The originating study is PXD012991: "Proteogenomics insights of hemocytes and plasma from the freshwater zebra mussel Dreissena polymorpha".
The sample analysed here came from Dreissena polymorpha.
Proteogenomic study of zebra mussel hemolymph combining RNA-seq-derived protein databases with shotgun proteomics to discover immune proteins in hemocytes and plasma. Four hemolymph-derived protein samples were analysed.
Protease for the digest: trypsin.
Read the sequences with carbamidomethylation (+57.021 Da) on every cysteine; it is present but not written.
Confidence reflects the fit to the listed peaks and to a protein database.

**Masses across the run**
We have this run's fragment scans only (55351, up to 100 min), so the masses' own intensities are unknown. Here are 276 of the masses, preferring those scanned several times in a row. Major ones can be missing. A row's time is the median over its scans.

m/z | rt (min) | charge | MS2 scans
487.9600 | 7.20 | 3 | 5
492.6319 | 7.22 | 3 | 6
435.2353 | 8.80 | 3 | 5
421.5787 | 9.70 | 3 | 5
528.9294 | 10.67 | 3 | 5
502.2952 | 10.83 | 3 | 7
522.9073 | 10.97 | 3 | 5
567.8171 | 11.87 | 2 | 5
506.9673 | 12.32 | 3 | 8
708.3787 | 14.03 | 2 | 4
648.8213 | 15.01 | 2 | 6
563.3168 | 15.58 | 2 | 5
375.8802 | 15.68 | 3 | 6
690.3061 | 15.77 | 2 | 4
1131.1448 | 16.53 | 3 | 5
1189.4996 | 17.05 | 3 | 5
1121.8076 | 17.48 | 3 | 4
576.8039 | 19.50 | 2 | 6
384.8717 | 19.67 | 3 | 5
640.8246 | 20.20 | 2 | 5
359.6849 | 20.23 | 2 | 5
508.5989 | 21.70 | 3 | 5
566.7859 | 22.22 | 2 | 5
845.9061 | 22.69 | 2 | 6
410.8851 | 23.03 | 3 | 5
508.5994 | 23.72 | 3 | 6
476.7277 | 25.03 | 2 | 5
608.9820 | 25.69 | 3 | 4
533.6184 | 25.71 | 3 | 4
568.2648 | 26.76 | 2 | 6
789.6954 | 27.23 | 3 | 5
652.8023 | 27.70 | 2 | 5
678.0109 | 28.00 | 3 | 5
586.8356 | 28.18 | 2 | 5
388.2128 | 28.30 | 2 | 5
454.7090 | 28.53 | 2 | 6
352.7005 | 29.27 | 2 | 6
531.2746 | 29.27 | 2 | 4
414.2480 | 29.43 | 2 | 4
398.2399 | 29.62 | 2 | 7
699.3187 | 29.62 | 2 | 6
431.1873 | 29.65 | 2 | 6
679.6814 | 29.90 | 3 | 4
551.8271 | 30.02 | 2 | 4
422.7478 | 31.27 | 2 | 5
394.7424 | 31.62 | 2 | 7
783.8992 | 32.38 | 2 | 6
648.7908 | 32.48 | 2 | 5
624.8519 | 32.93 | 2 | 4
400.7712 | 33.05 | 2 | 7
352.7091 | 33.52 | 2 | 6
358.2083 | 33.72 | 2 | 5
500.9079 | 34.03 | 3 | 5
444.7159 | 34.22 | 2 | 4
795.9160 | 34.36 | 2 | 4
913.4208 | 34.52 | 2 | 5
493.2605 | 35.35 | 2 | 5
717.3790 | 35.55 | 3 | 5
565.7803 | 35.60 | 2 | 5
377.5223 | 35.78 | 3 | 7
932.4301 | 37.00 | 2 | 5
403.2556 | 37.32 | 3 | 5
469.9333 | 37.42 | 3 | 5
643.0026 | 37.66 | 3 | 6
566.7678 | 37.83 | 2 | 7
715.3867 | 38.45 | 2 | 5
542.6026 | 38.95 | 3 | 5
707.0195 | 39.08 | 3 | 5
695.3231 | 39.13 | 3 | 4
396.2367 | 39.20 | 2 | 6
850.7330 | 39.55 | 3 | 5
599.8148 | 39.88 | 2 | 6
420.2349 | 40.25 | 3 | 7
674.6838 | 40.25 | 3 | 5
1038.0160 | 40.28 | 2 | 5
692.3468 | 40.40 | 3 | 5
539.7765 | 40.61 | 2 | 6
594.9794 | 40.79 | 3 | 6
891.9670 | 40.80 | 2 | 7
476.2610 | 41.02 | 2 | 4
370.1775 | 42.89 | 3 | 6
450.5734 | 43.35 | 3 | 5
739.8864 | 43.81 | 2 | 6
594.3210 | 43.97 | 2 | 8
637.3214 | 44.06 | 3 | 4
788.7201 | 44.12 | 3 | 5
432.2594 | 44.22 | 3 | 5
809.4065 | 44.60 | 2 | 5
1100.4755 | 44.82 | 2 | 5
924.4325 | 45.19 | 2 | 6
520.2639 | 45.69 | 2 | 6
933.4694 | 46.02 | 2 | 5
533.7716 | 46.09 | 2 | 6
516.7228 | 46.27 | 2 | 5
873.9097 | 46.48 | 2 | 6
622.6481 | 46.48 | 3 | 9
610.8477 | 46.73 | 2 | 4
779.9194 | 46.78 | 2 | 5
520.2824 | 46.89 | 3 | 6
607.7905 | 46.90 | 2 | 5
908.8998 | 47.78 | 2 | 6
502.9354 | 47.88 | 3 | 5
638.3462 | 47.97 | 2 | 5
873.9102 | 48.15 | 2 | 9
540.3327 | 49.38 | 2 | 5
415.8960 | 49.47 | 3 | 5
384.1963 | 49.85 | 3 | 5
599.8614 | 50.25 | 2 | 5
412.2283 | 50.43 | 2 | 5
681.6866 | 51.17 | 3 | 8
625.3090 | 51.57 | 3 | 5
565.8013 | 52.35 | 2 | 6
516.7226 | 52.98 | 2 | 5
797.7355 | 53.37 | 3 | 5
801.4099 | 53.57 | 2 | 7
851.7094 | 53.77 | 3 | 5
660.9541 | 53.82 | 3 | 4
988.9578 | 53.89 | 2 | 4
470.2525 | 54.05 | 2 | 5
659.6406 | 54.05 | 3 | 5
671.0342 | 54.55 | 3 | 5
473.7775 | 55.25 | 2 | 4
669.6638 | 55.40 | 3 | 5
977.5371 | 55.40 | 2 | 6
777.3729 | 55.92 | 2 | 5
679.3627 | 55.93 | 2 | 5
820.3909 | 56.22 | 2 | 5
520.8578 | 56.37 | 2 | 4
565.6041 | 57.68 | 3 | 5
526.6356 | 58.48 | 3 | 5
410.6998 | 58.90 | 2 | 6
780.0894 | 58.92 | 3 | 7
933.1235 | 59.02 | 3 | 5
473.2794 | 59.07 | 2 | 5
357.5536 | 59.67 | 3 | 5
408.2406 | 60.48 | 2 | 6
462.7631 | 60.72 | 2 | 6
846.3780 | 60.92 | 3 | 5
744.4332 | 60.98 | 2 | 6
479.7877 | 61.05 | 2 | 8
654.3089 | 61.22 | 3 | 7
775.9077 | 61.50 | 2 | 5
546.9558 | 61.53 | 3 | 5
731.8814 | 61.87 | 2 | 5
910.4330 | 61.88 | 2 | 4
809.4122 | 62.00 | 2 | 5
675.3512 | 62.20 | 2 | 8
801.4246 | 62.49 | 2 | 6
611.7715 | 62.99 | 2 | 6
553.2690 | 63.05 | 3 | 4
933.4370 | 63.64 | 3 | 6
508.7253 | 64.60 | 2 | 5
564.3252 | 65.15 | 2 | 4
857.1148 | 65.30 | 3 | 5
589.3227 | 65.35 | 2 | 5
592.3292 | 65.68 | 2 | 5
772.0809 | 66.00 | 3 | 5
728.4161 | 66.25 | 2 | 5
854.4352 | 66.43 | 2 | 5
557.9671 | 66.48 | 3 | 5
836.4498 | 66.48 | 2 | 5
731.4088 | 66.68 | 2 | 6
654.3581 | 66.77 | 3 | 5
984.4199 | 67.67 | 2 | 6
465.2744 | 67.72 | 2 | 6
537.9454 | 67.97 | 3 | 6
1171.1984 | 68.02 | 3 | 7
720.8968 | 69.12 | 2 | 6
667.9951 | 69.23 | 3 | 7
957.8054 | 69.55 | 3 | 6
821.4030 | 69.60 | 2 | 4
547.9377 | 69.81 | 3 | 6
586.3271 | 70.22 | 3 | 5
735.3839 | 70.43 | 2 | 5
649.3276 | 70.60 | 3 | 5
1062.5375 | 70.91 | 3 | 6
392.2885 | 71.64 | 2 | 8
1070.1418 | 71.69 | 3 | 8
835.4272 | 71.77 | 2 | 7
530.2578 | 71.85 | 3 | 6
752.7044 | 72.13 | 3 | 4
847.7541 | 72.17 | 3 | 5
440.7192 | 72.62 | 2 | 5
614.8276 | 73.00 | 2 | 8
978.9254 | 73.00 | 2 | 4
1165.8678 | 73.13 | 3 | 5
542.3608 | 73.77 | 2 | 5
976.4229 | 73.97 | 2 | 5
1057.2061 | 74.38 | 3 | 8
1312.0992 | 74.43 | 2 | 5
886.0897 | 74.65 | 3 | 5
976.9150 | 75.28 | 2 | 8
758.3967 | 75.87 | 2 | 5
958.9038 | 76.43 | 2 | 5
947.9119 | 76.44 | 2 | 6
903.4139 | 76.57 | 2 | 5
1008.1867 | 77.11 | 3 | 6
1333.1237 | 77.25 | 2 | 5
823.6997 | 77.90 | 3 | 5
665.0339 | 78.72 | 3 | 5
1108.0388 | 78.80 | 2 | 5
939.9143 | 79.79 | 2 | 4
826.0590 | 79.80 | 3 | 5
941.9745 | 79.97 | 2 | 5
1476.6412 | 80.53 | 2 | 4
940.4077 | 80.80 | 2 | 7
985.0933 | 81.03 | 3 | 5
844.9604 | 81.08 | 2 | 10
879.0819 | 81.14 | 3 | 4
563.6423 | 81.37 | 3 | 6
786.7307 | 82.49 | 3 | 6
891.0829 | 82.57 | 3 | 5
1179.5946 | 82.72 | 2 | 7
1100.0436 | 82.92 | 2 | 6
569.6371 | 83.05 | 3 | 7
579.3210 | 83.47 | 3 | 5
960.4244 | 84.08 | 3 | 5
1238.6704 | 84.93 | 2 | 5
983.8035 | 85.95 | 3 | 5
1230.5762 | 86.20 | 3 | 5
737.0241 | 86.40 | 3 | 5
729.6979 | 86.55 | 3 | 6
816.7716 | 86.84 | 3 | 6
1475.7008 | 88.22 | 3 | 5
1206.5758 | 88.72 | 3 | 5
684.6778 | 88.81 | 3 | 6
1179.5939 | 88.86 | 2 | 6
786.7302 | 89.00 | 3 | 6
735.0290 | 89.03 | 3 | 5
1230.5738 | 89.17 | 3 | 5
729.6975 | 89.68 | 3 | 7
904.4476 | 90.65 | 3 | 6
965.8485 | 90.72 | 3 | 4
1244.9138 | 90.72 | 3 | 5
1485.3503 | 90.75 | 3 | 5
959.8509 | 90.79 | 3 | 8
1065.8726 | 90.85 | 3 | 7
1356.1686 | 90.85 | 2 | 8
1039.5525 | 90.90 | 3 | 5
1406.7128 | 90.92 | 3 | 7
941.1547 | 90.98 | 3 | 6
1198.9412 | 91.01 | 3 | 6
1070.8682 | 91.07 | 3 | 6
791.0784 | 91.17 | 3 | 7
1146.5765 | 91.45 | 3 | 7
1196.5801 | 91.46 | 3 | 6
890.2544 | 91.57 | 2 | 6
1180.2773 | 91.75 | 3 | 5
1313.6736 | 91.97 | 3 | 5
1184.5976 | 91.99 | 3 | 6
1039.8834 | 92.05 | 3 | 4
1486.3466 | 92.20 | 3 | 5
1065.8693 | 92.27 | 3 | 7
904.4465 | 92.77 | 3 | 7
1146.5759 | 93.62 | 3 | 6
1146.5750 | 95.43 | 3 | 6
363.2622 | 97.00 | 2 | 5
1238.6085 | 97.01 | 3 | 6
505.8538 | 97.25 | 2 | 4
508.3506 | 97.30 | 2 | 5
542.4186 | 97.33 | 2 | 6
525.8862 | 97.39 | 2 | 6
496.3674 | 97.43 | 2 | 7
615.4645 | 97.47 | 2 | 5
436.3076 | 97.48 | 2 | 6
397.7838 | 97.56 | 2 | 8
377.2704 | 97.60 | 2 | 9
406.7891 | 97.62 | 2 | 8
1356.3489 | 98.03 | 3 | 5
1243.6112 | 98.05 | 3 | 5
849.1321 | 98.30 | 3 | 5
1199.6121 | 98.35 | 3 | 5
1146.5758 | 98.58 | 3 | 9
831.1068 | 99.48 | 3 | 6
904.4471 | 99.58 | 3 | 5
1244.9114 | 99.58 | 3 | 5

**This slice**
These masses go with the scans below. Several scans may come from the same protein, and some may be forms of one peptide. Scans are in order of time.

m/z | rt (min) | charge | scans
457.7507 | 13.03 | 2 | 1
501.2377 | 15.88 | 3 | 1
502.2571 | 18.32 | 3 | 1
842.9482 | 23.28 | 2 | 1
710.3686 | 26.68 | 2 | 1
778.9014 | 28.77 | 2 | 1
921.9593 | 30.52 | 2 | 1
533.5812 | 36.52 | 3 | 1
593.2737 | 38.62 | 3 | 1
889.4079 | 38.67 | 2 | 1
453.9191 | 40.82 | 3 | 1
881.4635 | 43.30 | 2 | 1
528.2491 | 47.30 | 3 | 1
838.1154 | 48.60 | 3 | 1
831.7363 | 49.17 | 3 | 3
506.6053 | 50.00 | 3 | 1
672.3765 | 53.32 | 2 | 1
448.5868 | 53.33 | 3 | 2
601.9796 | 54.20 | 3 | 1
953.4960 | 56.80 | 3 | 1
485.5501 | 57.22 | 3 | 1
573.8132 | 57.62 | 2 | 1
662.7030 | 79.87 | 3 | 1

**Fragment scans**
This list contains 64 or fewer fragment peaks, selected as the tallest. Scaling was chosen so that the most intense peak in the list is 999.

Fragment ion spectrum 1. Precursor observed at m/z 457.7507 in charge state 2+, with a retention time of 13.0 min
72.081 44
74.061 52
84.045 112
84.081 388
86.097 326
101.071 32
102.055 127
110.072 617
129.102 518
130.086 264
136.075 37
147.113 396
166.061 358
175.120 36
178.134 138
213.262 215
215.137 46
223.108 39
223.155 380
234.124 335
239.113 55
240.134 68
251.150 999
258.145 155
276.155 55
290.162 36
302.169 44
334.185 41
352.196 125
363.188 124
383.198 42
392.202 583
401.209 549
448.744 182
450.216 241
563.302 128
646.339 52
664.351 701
Identified fragments: 147.113 [y1 +K], 276.155 [y2 +E], 363.188 [y3 +S], 450.216 [y4 +S], 563.302 [y5 +L], 664.351 [y6 +T], 401.209 [y7 2+ +H], 251.150 [b2 +LH], 352.196 [b3 +T], 129.102 [y1-H2O], 130.086 [y1-NH3], 258.145 [y2-H2O], 646.339 [y6-H2O], 392.202 [y7-H2O 2+], 334.185 [b3-H2O], 223.155 [a2], 448.744 [prec-H2O 2+], 215.137 [TL internal], 239.113 [HT internal], 302.169 [TLS internal], 74.061 [imm. T], 84.045 [imm. E-H2O], 84.081 [imm. K-NH3], 86.097 [imm. L/I], 102.055 [imm. E], 110.072 [imm. H]
First choice: LHTLSSEK
Estimated probability: 99%
Alternatives: n/a

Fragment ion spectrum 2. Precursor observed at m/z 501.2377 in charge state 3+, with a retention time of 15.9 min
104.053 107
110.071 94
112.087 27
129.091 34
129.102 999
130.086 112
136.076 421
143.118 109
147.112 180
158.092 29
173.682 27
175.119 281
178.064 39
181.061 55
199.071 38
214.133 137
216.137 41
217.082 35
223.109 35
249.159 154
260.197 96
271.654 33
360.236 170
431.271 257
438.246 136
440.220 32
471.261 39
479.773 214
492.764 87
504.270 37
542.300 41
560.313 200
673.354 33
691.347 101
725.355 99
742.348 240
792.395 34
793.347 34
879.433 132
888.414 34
Identified fragments: 175.119 [y1 +R], 360.236 [y3 +GK], 431.271 [y4 +A], 216.137 [y4 2+], 560.313 [y5 +E], 691.347 [y6 +M], 792.395 [y7 +T], 879.433 [y8 +S], 440.220 [y8 2+], 504.270 [y9 2+ +K], 158.092 [y1-NH3], 542.300 [y5-H2O], 271.654 [y5-H2O 2+], 673.354 [y6-H2O], 793.347 [b7-H2O], 217.082 [a2], 104.053 [imm. M], 112.087 [imm. R-NH3], 136.076 [imm. Y]
First choice: EDSYKSTMEAGKR
Estimated probability: 98%
Alternatives: n/a

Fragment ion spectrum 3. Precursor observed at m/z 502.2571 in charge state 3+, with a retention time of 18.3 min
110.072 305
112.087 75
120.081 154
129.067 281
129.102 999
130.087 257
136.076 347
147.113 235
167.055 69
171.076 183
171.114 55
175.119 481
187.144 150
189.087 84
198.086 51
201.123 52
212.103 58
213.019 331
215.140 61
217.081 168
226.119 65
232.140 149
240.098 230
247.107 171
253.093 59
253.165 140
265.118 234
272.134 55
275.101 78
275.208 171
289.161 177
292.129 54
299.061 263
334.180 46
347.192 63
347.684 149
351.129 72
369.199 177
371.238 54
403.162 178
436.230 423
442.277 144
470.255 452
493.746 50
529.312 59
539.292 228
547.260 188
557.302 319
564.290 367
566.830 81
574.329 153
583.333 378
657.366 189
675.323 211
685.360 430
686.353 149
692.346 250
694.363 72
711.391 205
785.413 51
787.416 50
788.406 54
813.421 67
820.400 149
Identified fragments: 175.119 [y1 +R], 289.161 [y2 +N], 436.230 [y3 +F], 564.290 [y4 +Q], 692.346 [y5 +Q], 820.400 [y6 +Q], 557.302 [b5], 685.360 [b6 +Q], 813.421 [b7 +Q], 272.134 [y2-NH3], 547.260 [y4-NH3], 675.323 [y5-NH3], 253.165 [b2-NH3], 539.292 [b5-H2O], 334.180 [b6-H2O 2+], 371.238 [a3], 529.312 [a5], 657.366 [a6], 112.087 [imm. R-NH3], 120.081 [imm. F]
First choice: LREASQQQQFNR
Estimated probability: 99%
Alternatives: n/a

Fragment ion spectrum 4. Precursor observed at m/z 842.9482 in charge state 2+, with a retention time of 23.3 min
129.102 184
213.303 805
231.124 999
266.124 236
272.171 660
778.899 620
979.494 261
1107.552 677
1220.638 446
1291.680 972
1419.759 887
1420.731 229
Identified fragments: 272.171 [y2 +PR], 979.494 [y9], 1107.552 [y10 +Q], 1220.638 [y11 +L], 1291.680 [y12 +A], 778.899 [y14 2+ +HQ], 266.124 [HQ internal]
First choice: KHQALQAELAGHEPR
Estimated probability: 99%
Alternatives: n/a

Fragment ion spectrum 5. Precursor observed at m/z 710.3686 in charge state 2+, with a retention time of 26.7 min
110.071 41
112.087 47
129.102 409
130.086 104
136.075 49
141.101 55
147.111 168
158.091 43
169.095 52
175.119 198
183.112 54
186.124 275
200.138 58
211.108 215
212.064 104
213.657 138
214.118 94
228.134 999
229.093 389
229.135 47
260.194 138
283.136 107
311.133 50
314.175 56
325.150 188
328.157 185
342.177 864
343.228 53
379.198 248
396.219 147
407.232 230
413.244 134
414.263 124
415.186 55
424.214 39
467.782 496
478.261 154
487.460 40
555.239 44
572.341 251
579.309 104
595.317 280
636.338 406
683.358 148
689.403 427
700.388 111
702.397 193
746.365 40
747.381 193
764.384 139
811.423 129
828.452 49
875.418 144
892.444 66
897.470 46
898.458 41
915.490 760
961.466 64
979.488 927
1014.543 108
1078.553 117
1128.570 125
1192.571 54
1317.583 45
Identified fragments: 147.111 [y1 +K], 260.194 [y2 +I], 407.232 [y3 +M(ox)], 478.261 [y4 +A], 579.309 [y5 +T], 636.338 [y6 +G], 764.384 [y7 +Q], 892.444 [y8 +Q], 979.488 [y9 +S], 1078.553 [y10 +V], 1192.571 [y11 +N], 228.134 [b2 +IN], 342.177 [b3 +N], 129.102 [y1-H2O], 130.086 [y1-NH3], 572.341 [y6-CH4SO], 747.381 [y7-NH3], 828.452 [y8-CH4SO], 875.418 [y8-NH3], 961.466 [y9-H2O], 211.108 [b2-NH3], 325.150 [b3-NH3], 424.214 [b4-NH3], 200.138 [a2], 314.175 [a3], 186.124 [NV-CO internal], 214.118 [NV internal], 229.093 [NN internal], 328.157 [NNV internal]
First choice: INNVSQQGTAM(ox)IK
Estimated probability: 99%
Alternatives: n/a

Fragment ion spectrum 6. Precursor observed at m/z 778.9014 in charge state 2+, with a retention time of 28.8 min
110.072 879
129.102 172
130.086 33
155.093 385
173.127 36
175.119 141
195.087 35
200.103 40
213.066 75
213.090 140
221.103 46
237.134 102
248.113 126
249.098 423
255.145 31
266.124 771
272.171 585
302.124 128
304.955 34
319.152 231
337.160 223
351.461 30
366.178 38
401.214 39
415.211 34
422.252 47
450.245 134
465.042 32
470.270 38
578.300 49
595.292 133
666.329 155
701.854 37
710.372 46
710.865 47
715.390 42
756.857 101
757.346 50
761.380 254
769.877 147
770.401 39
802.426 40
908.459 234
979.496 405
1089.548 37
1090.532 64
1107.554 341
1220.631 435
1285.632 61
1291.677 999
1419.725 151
Against scan 4, the neutral mass is about 128.09 Da lighter. The peaks in common include scan 4's y2, y9, y10, y11 and y12.
Identified fragments: 175.119 [y1 +R], 272.171 [y2 +P], 401.214 [y3 +E], 595.292 [y5 +GH], 666.329 [y6 +A], 908.459 [y8 +EL], 979.496 [y9 +A], 1107.554 [y10 +Q], 1220.631 [y11 +L], 1291.677 [y12 +A], 1419.725 [y13 +Q], 710.372 [y13 2+], 266.124 [b2 +HQ], 337.160 [b3 +A], 450.245 [b4 +L], 578.300 [b5 +Q], 1285.632 [b12], 255.145 [y2-NH3], 1089.548 [y10-H2O], 1090.532 [y10-NH3], 701.854 [y13-NH3 2+], 248.113 [b2-H2O], 249.098 [b2-NH3], 319.152 [b3-H2O], 422.252 [a4], 195.087 [GH internal], 200.103 [QA internal], 110.072 [imm. H]
First choice: HQALQAELAGHEPR
Estimated probability: 99%
Alternatives: n/a

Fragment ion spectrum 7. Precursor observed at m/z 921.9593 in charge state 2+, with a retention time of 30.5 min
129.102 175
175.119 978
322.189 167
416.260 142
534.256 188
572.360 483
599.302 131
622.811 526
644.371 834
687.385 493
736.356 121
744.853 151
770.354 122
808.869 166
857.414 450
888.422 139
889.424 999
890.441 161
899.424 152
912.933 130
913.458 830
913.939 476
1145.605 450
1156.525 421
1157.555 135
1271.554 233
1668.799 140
Identified fragments: 175.119 [y1 +R], 572.360 [y5], 687.385 [y6 +D], 622.811 [y11 2+], 808.869 [y14 2+ +ENE], 599.302 [b5], 736.356 [b6 +H], 899.424 [b7 +Y], 1156.525 [b10 +AAD], 1271.554 [b11 +D], 1668.799 [b15], 913.458 [prec-NH3 2+]
First choice: LIENEHYAADDVAARR
Estimated probability: 90%
Alternatives: n/a

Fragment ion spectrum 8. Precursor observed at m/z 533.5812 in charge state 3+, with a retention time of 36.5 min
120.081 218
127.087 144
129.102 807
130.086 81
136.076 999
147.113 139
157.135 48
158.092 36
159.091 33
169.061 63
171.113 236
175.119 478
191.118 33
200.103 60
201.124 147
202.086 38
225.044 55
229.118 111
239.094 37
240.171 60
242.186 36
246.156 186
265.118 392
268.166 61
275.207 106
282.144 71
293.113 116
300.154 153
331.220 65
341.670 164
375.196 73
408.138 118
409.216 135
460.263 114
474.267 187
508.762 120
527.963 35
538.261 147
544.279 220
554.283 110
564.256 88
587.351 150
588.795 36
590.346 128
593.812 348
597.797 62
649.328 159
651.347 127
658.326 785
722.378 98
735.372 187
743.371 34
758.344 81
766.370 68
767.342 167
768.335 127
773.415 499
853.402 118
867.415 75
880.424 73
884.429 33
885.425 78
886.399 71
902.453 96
Identified fragments: 175.119 [y1 +R], 409.216 [y3 +AY], 538.261 [y4 +E], 651.347 [y5 +L], 766.370 [y6 +D], 853.402 [y7 +S], 300.154 [b5 2+], 158.092 [y1-NH3], 120.081 [imm. F], 136.076 [imm. Y]
First choice: KHDAFM(ox)SDLEAYR
Estimated probability: 99%
Alternatives: n/a

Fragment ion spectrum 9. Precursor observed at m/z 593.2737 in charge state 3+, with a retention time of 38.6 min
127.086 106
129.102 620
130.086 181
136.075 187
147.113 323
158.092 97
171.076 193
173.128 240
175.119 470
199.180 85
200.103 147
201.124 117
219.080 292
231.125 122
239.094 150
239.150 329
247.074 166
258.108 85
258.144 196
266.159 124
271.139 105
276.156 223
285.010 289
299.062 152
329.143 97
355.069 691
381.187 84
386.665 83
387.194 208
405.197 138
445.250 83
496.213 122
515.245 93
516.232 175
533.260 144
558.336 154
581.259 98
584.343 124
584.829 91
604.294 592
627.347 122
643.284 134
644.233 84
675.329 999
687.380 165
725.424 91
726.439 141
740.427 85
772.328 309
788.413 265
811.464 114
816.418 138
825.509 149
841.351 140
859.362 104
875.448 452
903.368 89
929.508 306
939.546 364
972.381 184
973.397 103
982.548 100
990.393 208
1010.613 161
Identified fragments: 147.113 [y1 +K], 276.156 [y2 +E], 405.197 [y3 +E], 533.260 [y4 +Q], 604.294 [y5 +A], 675.329 [y6 +A], 788.413 [y7 +L], 875.448 [y8 +S], 266.159 [b2 +KH], 381.187 [b3 +D], 496.213 [b4 +D], 643.284 [b5 +F], 772.328 [b6 +E], 386.665 [b6 2+], 903.368 [b7 +M], 990.393 [b8 +S], 129.102 [y1-H2O], 130.086 [y1-NH3], 258.144 [y2-H2O], 387.194 [y3-H2O], 515.245 [y4-H2O], 516.232 [y4-NH3], 972.381 [b8-H2O], 173.128 [SL-CO internal], 200.103 [AQ internal], 201.124 [SL internal], 219.080 [MS internal], 258.108 [QE internal], 271.139 [AAQ internal], 329.143 [AQE internal]
First choice: KHDDFEMSLAAQEEK
Estimated probability: 99%
Alternatives: n/a

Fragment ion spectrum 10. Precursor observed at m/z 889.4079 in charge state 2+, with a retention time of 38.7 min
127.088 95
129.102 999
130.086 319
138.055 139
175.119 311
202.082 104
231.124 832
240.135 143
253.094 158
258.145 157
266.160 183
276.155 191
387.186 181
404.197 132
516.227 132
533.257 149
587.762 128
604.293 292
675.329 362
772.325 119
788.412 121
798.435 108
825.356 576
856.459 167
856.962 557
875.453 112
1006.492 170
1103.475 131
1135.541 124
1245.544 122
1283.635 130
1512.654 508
Same neutral mass as scan 9, at another charge and at about the same time. The peaks in common include that scan's b2, b6, y2, y4, y5, y6, y7 and y8.
Identified fragments: 276.155 [y2 +EK], 533.257 [y4 +QE], 604.293 [y5 +A], 675.329 [y6 +A], 788.412 [y7 +L], 875.453 [y8 +S], 1006.492 [y9 +M], 1135.541 [y10 +E], 1512.654 [y13 +DDF], 825.356 [y14 2+ +H], 266.160 [b2 +KH], 772.325 [b6], 1103.475 [b9 +MSL], 587.762 [b10 2+ +A], 1245.544 [b11 +A], 129.102 [y1-H2O], 130.086 [y1-NH3], 258.145 [y2-H2O], 387.186 [y3-H2O], 516.227 [y4-NH3], 253.094 [HD internal]
First choice: KHDDFEMSLAAQEEK
Estimated probability: 99%
Alternatives: n/a

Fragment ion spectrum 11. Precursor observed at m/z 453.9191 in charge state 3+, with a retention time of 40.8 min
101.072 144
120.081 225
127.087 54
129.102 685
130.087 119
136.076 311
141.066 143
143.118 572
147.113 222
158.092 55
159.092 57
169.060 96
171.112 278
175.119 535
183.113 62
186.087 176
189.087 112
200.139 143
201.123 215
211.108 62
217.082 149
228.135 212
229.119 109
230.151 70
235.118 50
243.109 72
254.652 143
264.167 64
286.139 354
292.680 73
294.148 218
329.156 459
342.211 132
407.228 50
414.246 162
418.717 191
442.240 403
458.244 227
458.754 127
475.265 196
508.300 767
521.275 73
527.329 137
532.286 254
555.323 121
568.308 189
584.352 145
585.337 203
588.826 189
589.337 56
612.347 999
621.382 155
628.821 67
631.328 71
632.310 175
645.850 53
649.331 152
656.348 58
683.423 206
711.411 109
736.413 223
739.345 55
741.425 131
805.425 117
Identified fragments: 147.113 [y1 +K], 294.148 [y2 +M(ox)], 407.228 [y3 +L], 521.275 [y4 +N], 649.331 [y5 +Q], 805.425 [y7 +GV], 329.156 [b3 +GRD], 442.240 [b4 +L], 555.323 [b5 +I], 612.347 [b6 +G], 711.411 [b7 +V], 129.102 [y1-H2O], 130.087 [y1-NH3], 230.151 [y2-CH4SO], 585.337 [y5-CH4SO], 632.310 [y5-NH3], 741.425 [y7-CH4SO], 414.246 [a4], 527.329 [a5], 584.352 [a6], 683.423 [a7], 101.072 [imm. Q]
First choice: GRDLIGVQNLM(ox)K
Estimated probability: 99%
Alternatives: n/a
Likely co-fragmented peptide: GLDIPHVR/2 at m/z 453.76, with 171.112 [b2], 175.119 [y1], 286.139 [b3], 508.300 [y4], 621.382 [y5], 736.413 [y6]

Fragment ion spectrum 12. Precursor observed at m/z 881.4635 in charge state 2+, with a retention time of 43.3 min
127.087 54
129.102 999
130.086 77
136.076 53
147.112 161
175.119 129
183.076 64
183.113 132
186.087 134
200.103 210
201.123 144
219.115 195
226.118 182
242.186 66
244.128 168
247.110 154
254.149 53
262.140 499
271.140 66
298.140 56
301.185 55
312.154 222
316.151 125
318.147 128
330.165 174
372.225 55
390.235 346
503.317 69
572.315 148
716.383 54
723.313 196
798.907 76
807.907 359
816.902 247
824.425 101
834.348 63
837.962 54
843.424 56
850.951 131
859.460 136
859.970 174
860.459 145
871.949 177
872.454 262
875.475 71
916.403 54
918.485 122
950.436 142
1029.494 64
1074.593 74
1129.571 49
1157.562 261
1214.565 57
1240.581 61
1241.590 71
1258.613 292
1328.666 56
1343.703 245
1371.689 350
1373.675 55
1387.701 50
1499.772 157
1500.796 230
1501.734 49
Identified fragments: 147.112 [y1 +K], 262.140 [y2 +D], 390.235 [y3 +K], 503.317 [y4 +L], 1074.593 [y8], 716.383 [y11 2+ +LED], 824.425 [y13 2+ +SE], 201.123 [b2 +IS], 330.165 [b3 +E], 843.424 [b7], 1029.494 [b8 +W], 1157.562 [b9 +Q], 1258.613 [b10 +T], 1371.689 [b11 +L], 1499.772 [b12 +K], 807.907 [b13 2+ +D], 129.102 [y1-H2O], 130.086 [y1-NH3], 244.128 [y2-H2O], 372.225 [y3-H2O], 183.113 [b2-H2O], 312.154 [b3-H2O], 1240.581 [b10-H2O], 1241.590 [b10-NH3], 798.907 [b13-H2O 2+], 871.949 [prec-H2O 2+], 872.454 [prec-NH3 2+], 242.186 [LK internal]
First choice: ISELEDRWQTLKDK via the M+1 peak
Estimated probability: 99%
Alternatives: n/a

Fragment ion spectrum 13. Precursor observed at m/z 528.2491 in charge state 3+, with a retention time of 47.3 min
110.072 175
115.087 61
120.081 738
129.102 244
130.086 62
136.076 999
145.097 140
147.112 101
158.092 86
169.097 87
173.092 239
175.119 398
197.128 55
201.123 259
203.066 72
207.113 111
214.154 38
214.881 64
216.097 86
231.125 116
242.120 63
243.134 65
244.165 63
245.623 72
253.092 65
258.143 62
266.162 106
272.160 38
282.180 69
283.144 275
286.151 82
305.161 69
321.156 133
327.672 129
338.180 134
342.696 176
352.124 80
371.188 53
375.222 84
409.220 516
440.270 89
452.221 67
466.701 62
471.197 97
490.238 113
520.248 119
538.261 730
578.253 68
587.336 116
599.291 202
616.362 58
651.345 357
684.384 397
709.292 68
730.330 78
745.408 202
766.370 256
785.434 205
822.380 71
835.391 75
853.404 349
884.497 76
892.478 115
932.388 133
Compared with scan 8, this peptide measures about 16.00 Da lighter. The peaks in common include scan 8's y1, y3, y4, y5, y6 and y7.
Identified fragments: 175.119 [y1 +R], 338.180 [y2 +Y], 409.220 [y3 +A], 538.261 [y4 +E], 651.345 [y5 +L], 766.370 [y6 +D], 853.404 [y7 +S], 266.162 [b2 +KH], 452.221 [b4 +DA], 599.291 [b5 +F], 730.330 [b6 +M], 932.388 [b8 +SD], 466.701 [b8 2+], 158.092 [y1-NH3], 321.156 [y2-NH3], 520.248 [y4-H2O], 835.391 [y7-H2O], 203.066 [SD internal], 243.134 [LE internal], 253.092 [HD internal], 471.197 [HDAF internal], 110.072 [imm. H], 120.081 [imm. F], 136.076 [imm. Y]
First choice: KHDAFMSDLEAYR
Estimated probability: 99%
Alternatives: n/a
Likely co-fragmented peptide: YFEQIVEK/2 at m/z 528.27, with 147.112 [y1], 375.222 [y3], 616.362 [y5], 745.408 [y6], 892.478 [y7]

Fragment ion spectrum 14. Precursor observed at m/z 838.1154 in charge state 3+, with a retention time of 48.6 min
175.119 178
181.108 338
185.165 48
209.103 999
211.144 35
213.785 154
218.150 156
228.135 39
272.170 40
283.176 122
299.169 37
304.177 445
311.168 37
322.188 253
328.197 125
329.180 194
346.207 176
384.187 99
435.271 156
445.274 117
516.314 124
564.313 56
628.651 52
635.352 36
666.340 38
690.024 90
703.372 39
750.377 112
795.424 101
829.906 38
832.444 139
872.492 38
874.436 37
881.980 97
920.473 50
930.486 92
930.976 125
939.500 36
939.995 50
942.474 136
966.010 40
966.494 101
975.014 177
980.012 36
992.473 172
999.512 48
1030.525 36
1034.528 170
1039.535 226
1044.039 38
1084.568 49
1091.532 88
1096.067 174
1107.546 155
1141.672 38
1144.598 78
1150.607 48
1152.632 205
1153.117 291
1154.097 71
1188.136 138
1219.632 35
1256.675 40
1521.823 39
Identified fragments: 218.150 [y2 +AK], 346.207 [y3 +Q], 445.274 [y4 +V], 516.314 [y5 +A], 872.492 [y8 +ENI], 1141.672 [y10 +RI], 1256.675 [y11 +D], 1521.823 [y13 +HQ], 832.444 [y15 2+ +AA], 881.980 [y16 2+ +V], 939.500 [y17 2+ +D], 975.014 [y18 2+ +A], 1039.535 [y19 2+ +E], 1096.067 [y20 2+ +L], 1152.632 [y21 2+ +L], 1188.136 [y22 2+ +A], 209.103 [b2 +HA], 322.188 [b3 +L], 435.271 [b4 +L], 564.313 [b5 +E], 635.352 [b6 +A], 750.377 [b7 +D], 920.473 [b9 +VA], 942.474 [b17 2+], 1034.528 [b19 2+ +IA], 328.197 [y3-H2O], 329.180 [y3-NH3], 930.486 [y17-H2O 2+], 930.976 [y17-NH3 2+], 966.010 [y18-H2O 2+], 966.494 [y18-NH3 2+], 1030.525 [y19-H2O 2+], 304.177 [b3-H2O], 181.108 [a2], 228.135 [NI internal], 299.169 [NIA internal], 939.995 [y17 2+ isotope]
First choice: HALLEADVAAHQDRIENIAVQAK
Estimated probability: 99%
Alternatives: n/a

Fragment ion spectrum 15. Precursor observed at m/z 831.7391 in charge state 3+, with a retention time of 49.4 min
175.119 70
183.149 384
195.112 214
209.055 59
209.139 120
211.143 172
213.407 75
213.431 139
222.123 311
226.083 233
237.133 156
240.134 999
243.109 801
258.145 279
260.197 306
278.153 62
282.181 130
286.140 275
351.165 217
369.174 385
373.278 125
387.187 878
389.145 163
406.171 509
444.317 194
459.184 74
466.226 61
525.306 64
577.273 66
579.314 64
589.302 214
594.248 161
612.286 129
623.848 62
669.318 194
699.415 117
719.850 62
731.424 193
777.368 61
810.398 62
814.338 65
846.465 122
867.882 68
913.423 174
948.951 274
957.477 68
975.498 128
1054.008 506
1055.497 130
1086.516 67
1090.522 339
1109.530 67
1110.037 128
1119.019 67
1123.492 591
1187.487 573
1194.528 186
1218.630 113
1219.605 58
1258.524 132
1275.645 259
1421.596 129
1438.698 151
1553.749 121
Identified fragments: 260.197 [y2 +LK], 373.278 [y3 +L], 444.317 [y4 +A], 731.424 [y7 +SAE], 846.465 [y8 +D], 975.498 [y9 +E], 1090.522 [y10 +D], 1218.630 [y11 +K], 1275.645 [y12 +G], 1438.698 [y13 +Y], 719.850 [y13 2+], 1553.749 [y14 +D], 777.368 [y14 2+], 913.423 [y17 2+ +SNA], 948.951 [y18 2+ +A], 1054.008 [y20 2+ +PI], 258.145 [b2 +EK], 387.187 [b3 +E], 1055.497 [b10], 957.477 [y9-H2O], 1109.530 [y21-H2O 2+], 1110.037 [y21-NH3 2+], 240.134 [b2-H2O], 369.174 [b3-H2O], 466.226 [b4-H2O], 579.314 [b5-H2O], 183.149 [PI-CO internal], 211.143 [PI internal], 282.181 [PIA internal]
First choice: EKEPIASNADYGKDEDSAEALLK
Estimated probability: 99%
Alternatives: n/a

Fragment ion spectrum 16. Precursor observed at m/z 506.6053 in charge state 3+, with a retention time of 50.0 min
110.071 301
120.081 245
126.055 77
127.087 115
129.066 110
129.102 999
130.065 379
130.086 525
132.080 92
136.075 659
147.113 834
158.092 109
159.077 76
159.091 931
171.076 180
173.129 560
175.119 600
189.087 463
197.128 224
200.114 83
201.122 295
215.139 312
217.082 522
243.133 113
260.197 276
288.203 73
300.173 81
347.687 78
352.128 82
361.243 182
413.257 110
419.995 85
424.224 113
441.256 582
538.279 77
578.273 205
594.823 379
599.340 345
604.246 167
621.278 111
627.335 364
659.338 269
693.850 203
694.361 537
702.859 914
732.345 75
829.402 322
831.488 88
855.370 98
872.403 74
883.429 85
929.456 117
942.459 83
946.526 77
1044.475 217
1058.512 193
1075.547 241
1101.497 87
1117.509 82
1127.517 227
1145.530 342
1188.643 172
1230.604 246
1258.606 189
Identified fragments: 147.113 [y1 +K], 260.197 [y2 +L], 361.243 [y3 +T], 831.488 [y6 +RWQ], 946.526 [y7 +D], 1075.547 [y8 +E], 538.279 [y8 2+], 1188.643 [y9 +L], 594.823 [y9 2+], 659.338 [y10 2+ +E], 702.859 [y11 2+ +S], 201.122 [b2 +IS], 1258.606 [b10], 129.102 [y1-H2O], 130.086 [y1-NH3], 1058.512 [y8-NH3], 693.850 [y11-H2O 2+], 173.129 [a2], 1230.604 [a10], 159.091 [imm. W]
First choice: ISELEDRWQTLK
Estimated probability: 99%
Alternatives: n/a

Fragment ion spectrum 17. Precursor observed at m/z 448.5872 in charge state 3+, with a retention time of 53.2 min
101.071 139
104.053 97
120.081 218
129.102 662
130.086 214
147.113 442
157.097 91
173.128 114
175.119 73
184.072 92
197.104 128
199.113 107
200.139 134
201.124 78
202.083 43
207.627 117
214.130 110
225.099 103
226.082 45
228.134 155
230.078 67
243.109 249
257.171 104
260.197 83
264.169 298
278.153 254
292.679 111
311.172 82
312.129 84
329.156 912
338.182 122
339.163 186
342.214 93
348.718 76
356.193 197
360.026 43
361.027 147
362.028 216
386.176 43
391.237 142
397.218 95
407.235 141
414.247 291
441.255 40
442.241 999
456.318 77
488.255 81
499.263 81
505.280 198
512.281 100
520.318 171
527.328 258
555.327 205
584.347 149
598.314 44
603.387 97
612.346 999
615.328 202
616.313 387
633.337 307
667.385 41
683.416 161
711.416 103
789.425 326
Compared with scan 11, this peptide measures about 16.00 Da lighter. Shared peaks include that scan's b3, b4, b5, b6, b7 and y1. Moved by the same mass: scan 11's y2 to 278.153, y3 to 391.237, y4 to 505.280, y5 to 633.337, y7 to 789.425.
Identified fragments: 147.113 [y1 +K], 278.153 [y2 +M], 391.237 [y3 +L], 505.280 [y4 +N], 633.337 [y5 +Q], 789.425 [y7 +GV], 214.130 [b2 +GR], 329.156 [b3 +D], 442.241 [b4 +L], 555.327 [b5 +I], 612.346 [b6 +G], 711.416 [b7 +V], 129.102 [y1-H2O], 130.086 [y1-NH3], 488.255 [y4-NH3], 616.313 [y5-NH3], 197.104 [b2-NH3], 312.129 [b3-NH3], 414.247 [a4], 527.328 [a5], 584.347 [a6], 683.416 [a7], 157.097 [GV internal], 200.139 [VQ-CO internal], 228.134 [VQ internal], 243.109 [QN internal], 356.193 [QNL internal], 101.071 [imm. Q], 104.053 [imm. M]
First choice: GRDLIGVQNLMK
Estimated probability: 99%
Alternatives: n/a

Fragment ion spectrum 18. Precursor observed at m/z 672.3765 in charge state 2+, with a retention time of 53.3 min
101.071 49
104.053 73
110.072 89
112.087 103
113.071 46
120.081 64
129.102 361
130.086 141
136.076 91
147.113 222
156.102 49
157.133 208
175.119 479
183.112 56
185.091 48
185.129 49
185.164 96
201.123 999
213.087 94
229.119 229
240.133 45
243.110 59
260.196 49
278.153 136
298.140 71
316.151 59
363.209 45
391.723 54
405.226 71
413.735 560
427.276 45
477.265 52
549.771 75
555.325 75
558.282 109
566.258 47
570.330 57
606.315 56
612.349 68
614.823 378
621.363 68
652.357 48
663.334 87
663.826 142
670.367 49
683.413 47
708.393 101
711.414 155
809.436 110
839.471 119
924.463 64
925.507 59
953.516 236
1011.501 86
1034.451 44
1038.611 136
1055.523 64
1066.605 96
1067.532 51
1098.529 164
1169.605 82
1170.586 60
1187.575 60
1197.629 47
Same neutral mass as scan 17, in a different charge state and at about the same time. Recurring here: scan 17's b5, b6, b7, y1 and y2.
Identified fragments: 147.113 [y1 +K], 278.153 [y2 +M], 555.325 [b5], 612.349 [b6 +G], 711.414 [b7 +V], 839.471 [b8 +Q], 953.516 [b9 +N], 477.265 [b9 2+], 1066.605 [b10 +L], 1197.629 [b11 +M], 129.102 [y1-H2O], 130.086 [y1-NH3], 1038.611 [a10], 101.071 [imm. Q], 104.053 [imm. M], 112.087 [imm. R-NH3]
First choice: GRDLIGVQNLMK
Estimated probability: 99%
Alternatives: n/a

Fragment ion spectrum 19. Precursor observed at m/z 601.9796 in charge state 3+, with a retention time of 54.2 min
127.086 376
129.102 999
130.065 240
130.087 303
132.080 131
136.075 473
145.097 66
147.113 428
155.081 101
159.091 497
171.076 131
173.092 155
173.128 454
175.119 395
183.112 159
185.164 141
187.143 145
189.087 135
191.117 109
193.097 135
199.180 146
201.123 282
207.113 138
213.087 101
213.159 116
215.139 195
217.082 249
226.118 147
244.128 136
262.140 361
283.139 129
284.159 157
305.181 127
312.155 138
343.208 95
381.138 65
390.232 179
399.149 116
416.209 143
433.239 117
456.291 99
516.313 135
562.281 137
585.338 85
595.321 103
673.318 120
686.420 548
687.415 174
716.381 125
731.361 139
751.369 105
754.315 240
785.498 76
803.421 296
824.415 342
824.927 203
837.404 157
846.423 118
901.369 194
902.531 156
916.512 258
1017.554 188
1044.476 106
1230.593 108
Identified fragments: none
First choice: unidentified

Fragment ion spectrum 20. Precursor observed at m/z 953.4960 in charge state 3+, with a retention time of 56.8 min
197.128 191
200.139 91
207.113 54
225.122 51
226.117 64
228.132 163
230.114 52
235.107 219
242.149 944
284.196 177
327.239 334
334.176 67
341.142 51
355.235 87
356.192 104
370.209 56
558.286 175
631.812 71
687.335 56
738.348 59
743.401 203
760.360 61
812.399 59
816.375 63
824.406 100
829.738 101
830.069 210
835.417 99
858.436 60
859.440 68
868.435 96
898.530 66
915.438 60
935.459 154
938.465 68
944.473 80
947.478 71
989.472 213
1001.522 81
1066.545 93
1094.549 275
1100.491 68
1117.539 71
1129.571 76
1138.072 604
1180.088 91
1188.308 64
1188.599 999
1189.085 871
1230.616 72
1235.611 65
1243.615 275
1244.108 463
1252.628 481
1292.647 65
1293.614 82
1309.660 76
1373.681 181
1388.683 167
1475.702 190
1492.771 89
Identified fragments: 760.360 [y12 2+], 824.406 [y13 2+ +K], 1001.522 [y16 2+ +QLL], 1094.549 [y18 2+ +GE], 1138.072 [y19 2+ +S], 1188.599 [y20 2+ +T], 1252.628 [y21 2+ +Q], 242.149 [b3 +IGA], 355.235 [b4 +I], 944.473 [y8-NH3], 1243.615 [y10-H2O], 687.335 [y11-NH3 2+], 1129.571 [y19-NH3 2+], 1180.088 [y20-NH3 2+], 1244.108 [y21-NH3 2+], 859.440 [b16-NH3 2+], 327.239 [a4], 947.478 [prec-H2O 3+], 207.113 [YA-CO internal], 230.114 [QT internal], 235.107 [YA internal], 370.209 [GAIQ internal]
First choice: IGAIQTSGEQLLKEEHYASETIRER
Estimated probability: 90%
Alternatives: n/a

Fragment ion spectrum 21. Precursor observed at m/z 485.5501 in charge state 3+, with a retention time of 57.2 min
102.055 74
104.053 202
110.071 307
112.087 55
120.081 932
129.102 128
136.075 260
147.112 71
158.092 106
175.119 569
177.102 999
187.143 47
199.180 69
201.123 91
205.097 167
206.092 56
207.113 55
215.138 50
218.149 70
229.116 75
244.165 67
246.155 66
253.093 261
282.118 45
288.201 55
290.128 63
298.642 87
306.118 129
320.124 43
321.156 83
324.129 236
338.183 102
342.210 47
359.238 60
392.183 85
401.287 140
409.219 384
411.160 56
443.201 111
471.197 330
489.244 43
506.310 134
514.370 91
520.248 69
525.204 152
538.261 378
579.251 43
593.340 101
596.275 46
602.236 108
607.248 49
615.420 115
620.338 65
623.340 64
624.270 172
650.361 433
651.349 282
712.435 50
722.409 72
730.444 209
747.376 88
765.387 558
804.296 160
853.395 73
Compared with scan 13, the neutral mass is about 128.10 Da lighter. Recurring here: scan 13's y1, y2, y3, y4, y5 and y7. Moved by the same mass: scan 13's b4 to 324.129 (b3 here), b5 to 471.197 (b4 here), b6 to 602.236 (b5 here), b8 to 804.296 (b7 here).
Identified fragments: 175.119 [y1 +R], 338.183 [y2 +Y], 409.219 [y3 +A], 538.261 [y4 +E], 651.349 [y5 +L], 853.395 [y7 +SD], 253.093 [b2 +HD], 324.129 [b3 +A], 471.197 [b4 +F], 602.236 [b5 +M], 804.296 [b7 +SD], 158.092 [y1-NH3], 321.156 [y2-NH3], 520.248 [y4-H2O], 306.118 [b3-H2O], 443.201 [a4], 201.123 [DL-CO internal], 229.116 [DL internal], 102.055 [imm. E], 104.053 [imm. M], 110.071 [imm. H], 112.087 [imm. R-NH3], 120.081 [imm. F], 136.075 [imm. Y]
First choice: HDAFMSDLEAYR
Estimated probability: 99%
Alternatives: n/a
Likely co-fragmented peptide: SGHENVVDTLLIR/3 at m/z 484.93, with 282.118 [b3], 288.201 [y2], 401.287 [y3], 411.160 [b4], 514.370 [y4], 525.204 [b5], 615.420 [y5], 624.270 [b6], 730.444 [y6]

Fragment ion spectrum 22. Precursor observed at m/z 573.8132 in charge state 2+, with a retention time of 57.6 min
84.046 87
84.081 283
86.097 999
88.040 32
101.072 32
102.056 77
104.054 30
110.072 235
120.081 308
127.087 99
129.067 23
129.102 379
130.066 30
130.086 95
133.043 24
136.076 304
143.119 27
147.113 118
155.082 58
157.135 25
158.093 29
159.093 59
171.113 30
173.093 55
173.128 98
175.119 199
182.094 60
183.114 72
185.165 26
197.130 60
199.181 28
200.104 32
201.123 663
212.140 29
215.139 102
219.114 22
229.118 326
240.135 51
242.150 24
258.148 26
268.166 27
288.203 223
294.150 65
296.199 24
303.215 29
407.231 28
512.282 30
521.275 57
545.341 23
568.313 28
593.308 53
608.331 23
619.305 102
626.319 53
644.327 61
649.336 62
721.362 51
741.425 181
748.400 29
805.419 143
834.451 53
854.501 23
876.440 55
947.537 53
Relative to scan 11, the neutral mass is about 213.12 Da lighter. Recurring here: that scan's y1, y2, y3, y4, y5 and y7. Moved by the same mass: that scan's b4 to 229.118 (b2 here).
Identified fragments: 147.113 [y1 +K], 294.150 [y2 +M(ox)], 407.231 [y3 +L], 521.275 [y4 +N], 649.336 [y5 +Q], 748.400 [y6 +V], 805.419 [y7 +G], 229.118 [b2 +DL], 129.102 [y1-H2O], 130.086 [y1-NH3], 741.425 [y7-CH4SO], 88.040 [a1], 201.123 [a2], 84.046 [imm. Q-NH3], 84.081 [imm. K-NH3], 86.097 [imm. L/I], 101.072 [imm. Q], 104.054 [imm. M]
First choice: DLIGVQNLM(ox)K
Estimated probability: 99%
Alternatives: n/a

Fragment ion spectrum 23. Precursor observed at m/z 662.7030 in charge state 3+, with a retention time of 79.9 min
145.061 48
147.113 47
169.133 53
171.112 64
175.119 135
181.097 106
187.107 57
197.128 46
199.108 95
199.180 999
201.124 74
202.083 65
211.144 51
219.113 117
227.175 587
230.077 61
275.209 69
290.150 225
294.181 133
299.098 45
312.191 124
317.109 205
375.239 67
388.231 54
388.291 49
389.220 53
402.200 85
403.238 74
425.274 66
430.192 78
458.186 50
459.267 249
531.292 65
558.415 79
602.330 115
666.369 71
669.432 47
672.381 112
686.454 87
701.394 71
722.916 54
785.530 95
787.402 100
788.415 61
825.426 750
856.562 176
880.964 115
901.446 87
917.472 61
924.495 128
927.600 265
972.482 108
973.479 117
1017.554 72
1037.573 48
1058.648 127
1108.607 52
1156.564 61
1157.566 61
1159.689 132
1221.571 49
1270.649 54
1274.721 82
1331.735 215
Identified fragments: 147.113 [y1 +K], 275.209 [y2 +K], 388.291 [y3 +L], 686.454 [y6 +QGL], 785.530 [y7 +V], 856.562 [y8 +A], 927.600 [y9 +A], 1058.648 [y10 +M], 1159.689 [y11 +T], 1274.721 [y12 +D], 1331.735 [y13 +G], 666.369 [y13 2+], 722.916 [y14 2+ +L], 227.175 [b2 +LL], 669.432 [y6-NH3], 199.180 [a2], 202.083 [SGG internal]
First choice: LLSGGNLGDTMAAVQGLLKK
Estimated probability: 90%
Alternatives: n/a

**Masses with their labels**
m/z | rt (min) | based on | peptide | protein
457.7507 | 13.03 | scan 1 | LHTLSSEK | SH3 domain-containing protein (A0A9D3XYY4)
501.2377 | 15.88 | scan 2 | EDSYKSTMEAGKR | SH3 domain-containing protein (A0A9D3XYY4)
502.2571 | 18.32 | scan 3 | LREASQQQQFNR | SH3 domain-containing protein (A0A9D3XYY4)
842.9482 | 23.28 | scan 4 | KHQALQAELAGHEPR | SH3 domain-containing protein (A0A9D3XYY4)
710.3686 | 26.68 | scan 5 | INNVSQQGTAM(ox)IK | SH3 domain-containing protein (A0A9D3XYY4)
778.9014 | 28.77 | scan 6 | HQALQAELAGHEPR | SH3 domain-containing protein (A0A9D3XYY4)
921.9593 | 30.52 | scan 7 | LIENEHYAADDVAARR | SH3 domain-containing protein (A0A9D3XYY4)
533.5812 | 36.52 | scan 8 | KHDAFM(ox)SDLEAYR | SH3 domain-containing protein (A0A9D3XYY4)
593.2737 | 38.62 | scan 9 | KHDDFEMSLAAQEEK | SH3 domain-containing protein (A0A9D3XYY4)
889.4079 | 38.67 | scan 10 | KHDDFEMSLAAQEEK | SH3 domain-containing protein (A0A9D3XYY4)
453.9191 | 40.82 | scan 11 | GRDLIGVQNLM(ox)K | SH3 domain-containing protein (A0A9D3XYY4)
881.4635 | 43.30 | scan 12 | ISELEDRWQTLKDK via the M+1 peak | SH3 domain-containing protein (A0A9D3XYY4)
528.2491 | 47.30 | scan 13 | KHDAFMSDLEAYR | SH3 domain-containing protein (A0A9D3XYY4)
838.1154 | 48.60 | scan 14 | HALLEADVAAHQDRIENIAVQAK | SH3 domain-containing protein (A0A9D3XYY4)
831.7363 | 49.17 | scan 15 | EKEPIASNADYGKDEDSAEALLK | SH3 domain-containing protein (A0A9D3XYY4)
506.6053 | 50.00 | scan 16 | ISELEDRWQTLK | SH3 domain-containing protein (A0A9D3XYY4)
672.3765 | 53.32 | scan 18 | GRDLIGVQNLMK | SH3 domain-containing protein (A0A9D3XYY4)
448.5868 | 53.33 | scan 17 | GRDLIGVQNLMK | SH3 domain-containing protein (A0A9D3XYY4)
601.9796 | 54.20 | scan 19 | unknown | -
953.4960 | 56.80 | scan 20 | IGAIQTSGEQLLKEEHYASETIRER | SH3 domain-containing protein (A0A9D3XYY4)
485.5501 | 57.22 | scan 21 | HDAFMSDLEAYR | SH3 domain-containing protein (A0A9D3XYY4)
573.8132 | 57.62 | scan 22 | DLIGVQNLM(ox)K | SH3 domain-containing protein (A0A9D3XYY4)
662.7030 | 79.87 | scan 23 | LLSGGNLGDTMAAVQGLLKK | a variant or close relative of SH3 domain-containing protein (A0A9D3XYY4)

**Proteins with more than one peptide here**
- Scans 1, 2, 3, 4, 5, 6, 7, 8, 9, 10, 11, 12, 13, 14, 15, 16, 17, 18, 20, 21, 22 and 23: 18 peptides of SH3 domain-containing protein (DPMN_194384, A0A9D3XYY4) or of its close relatives.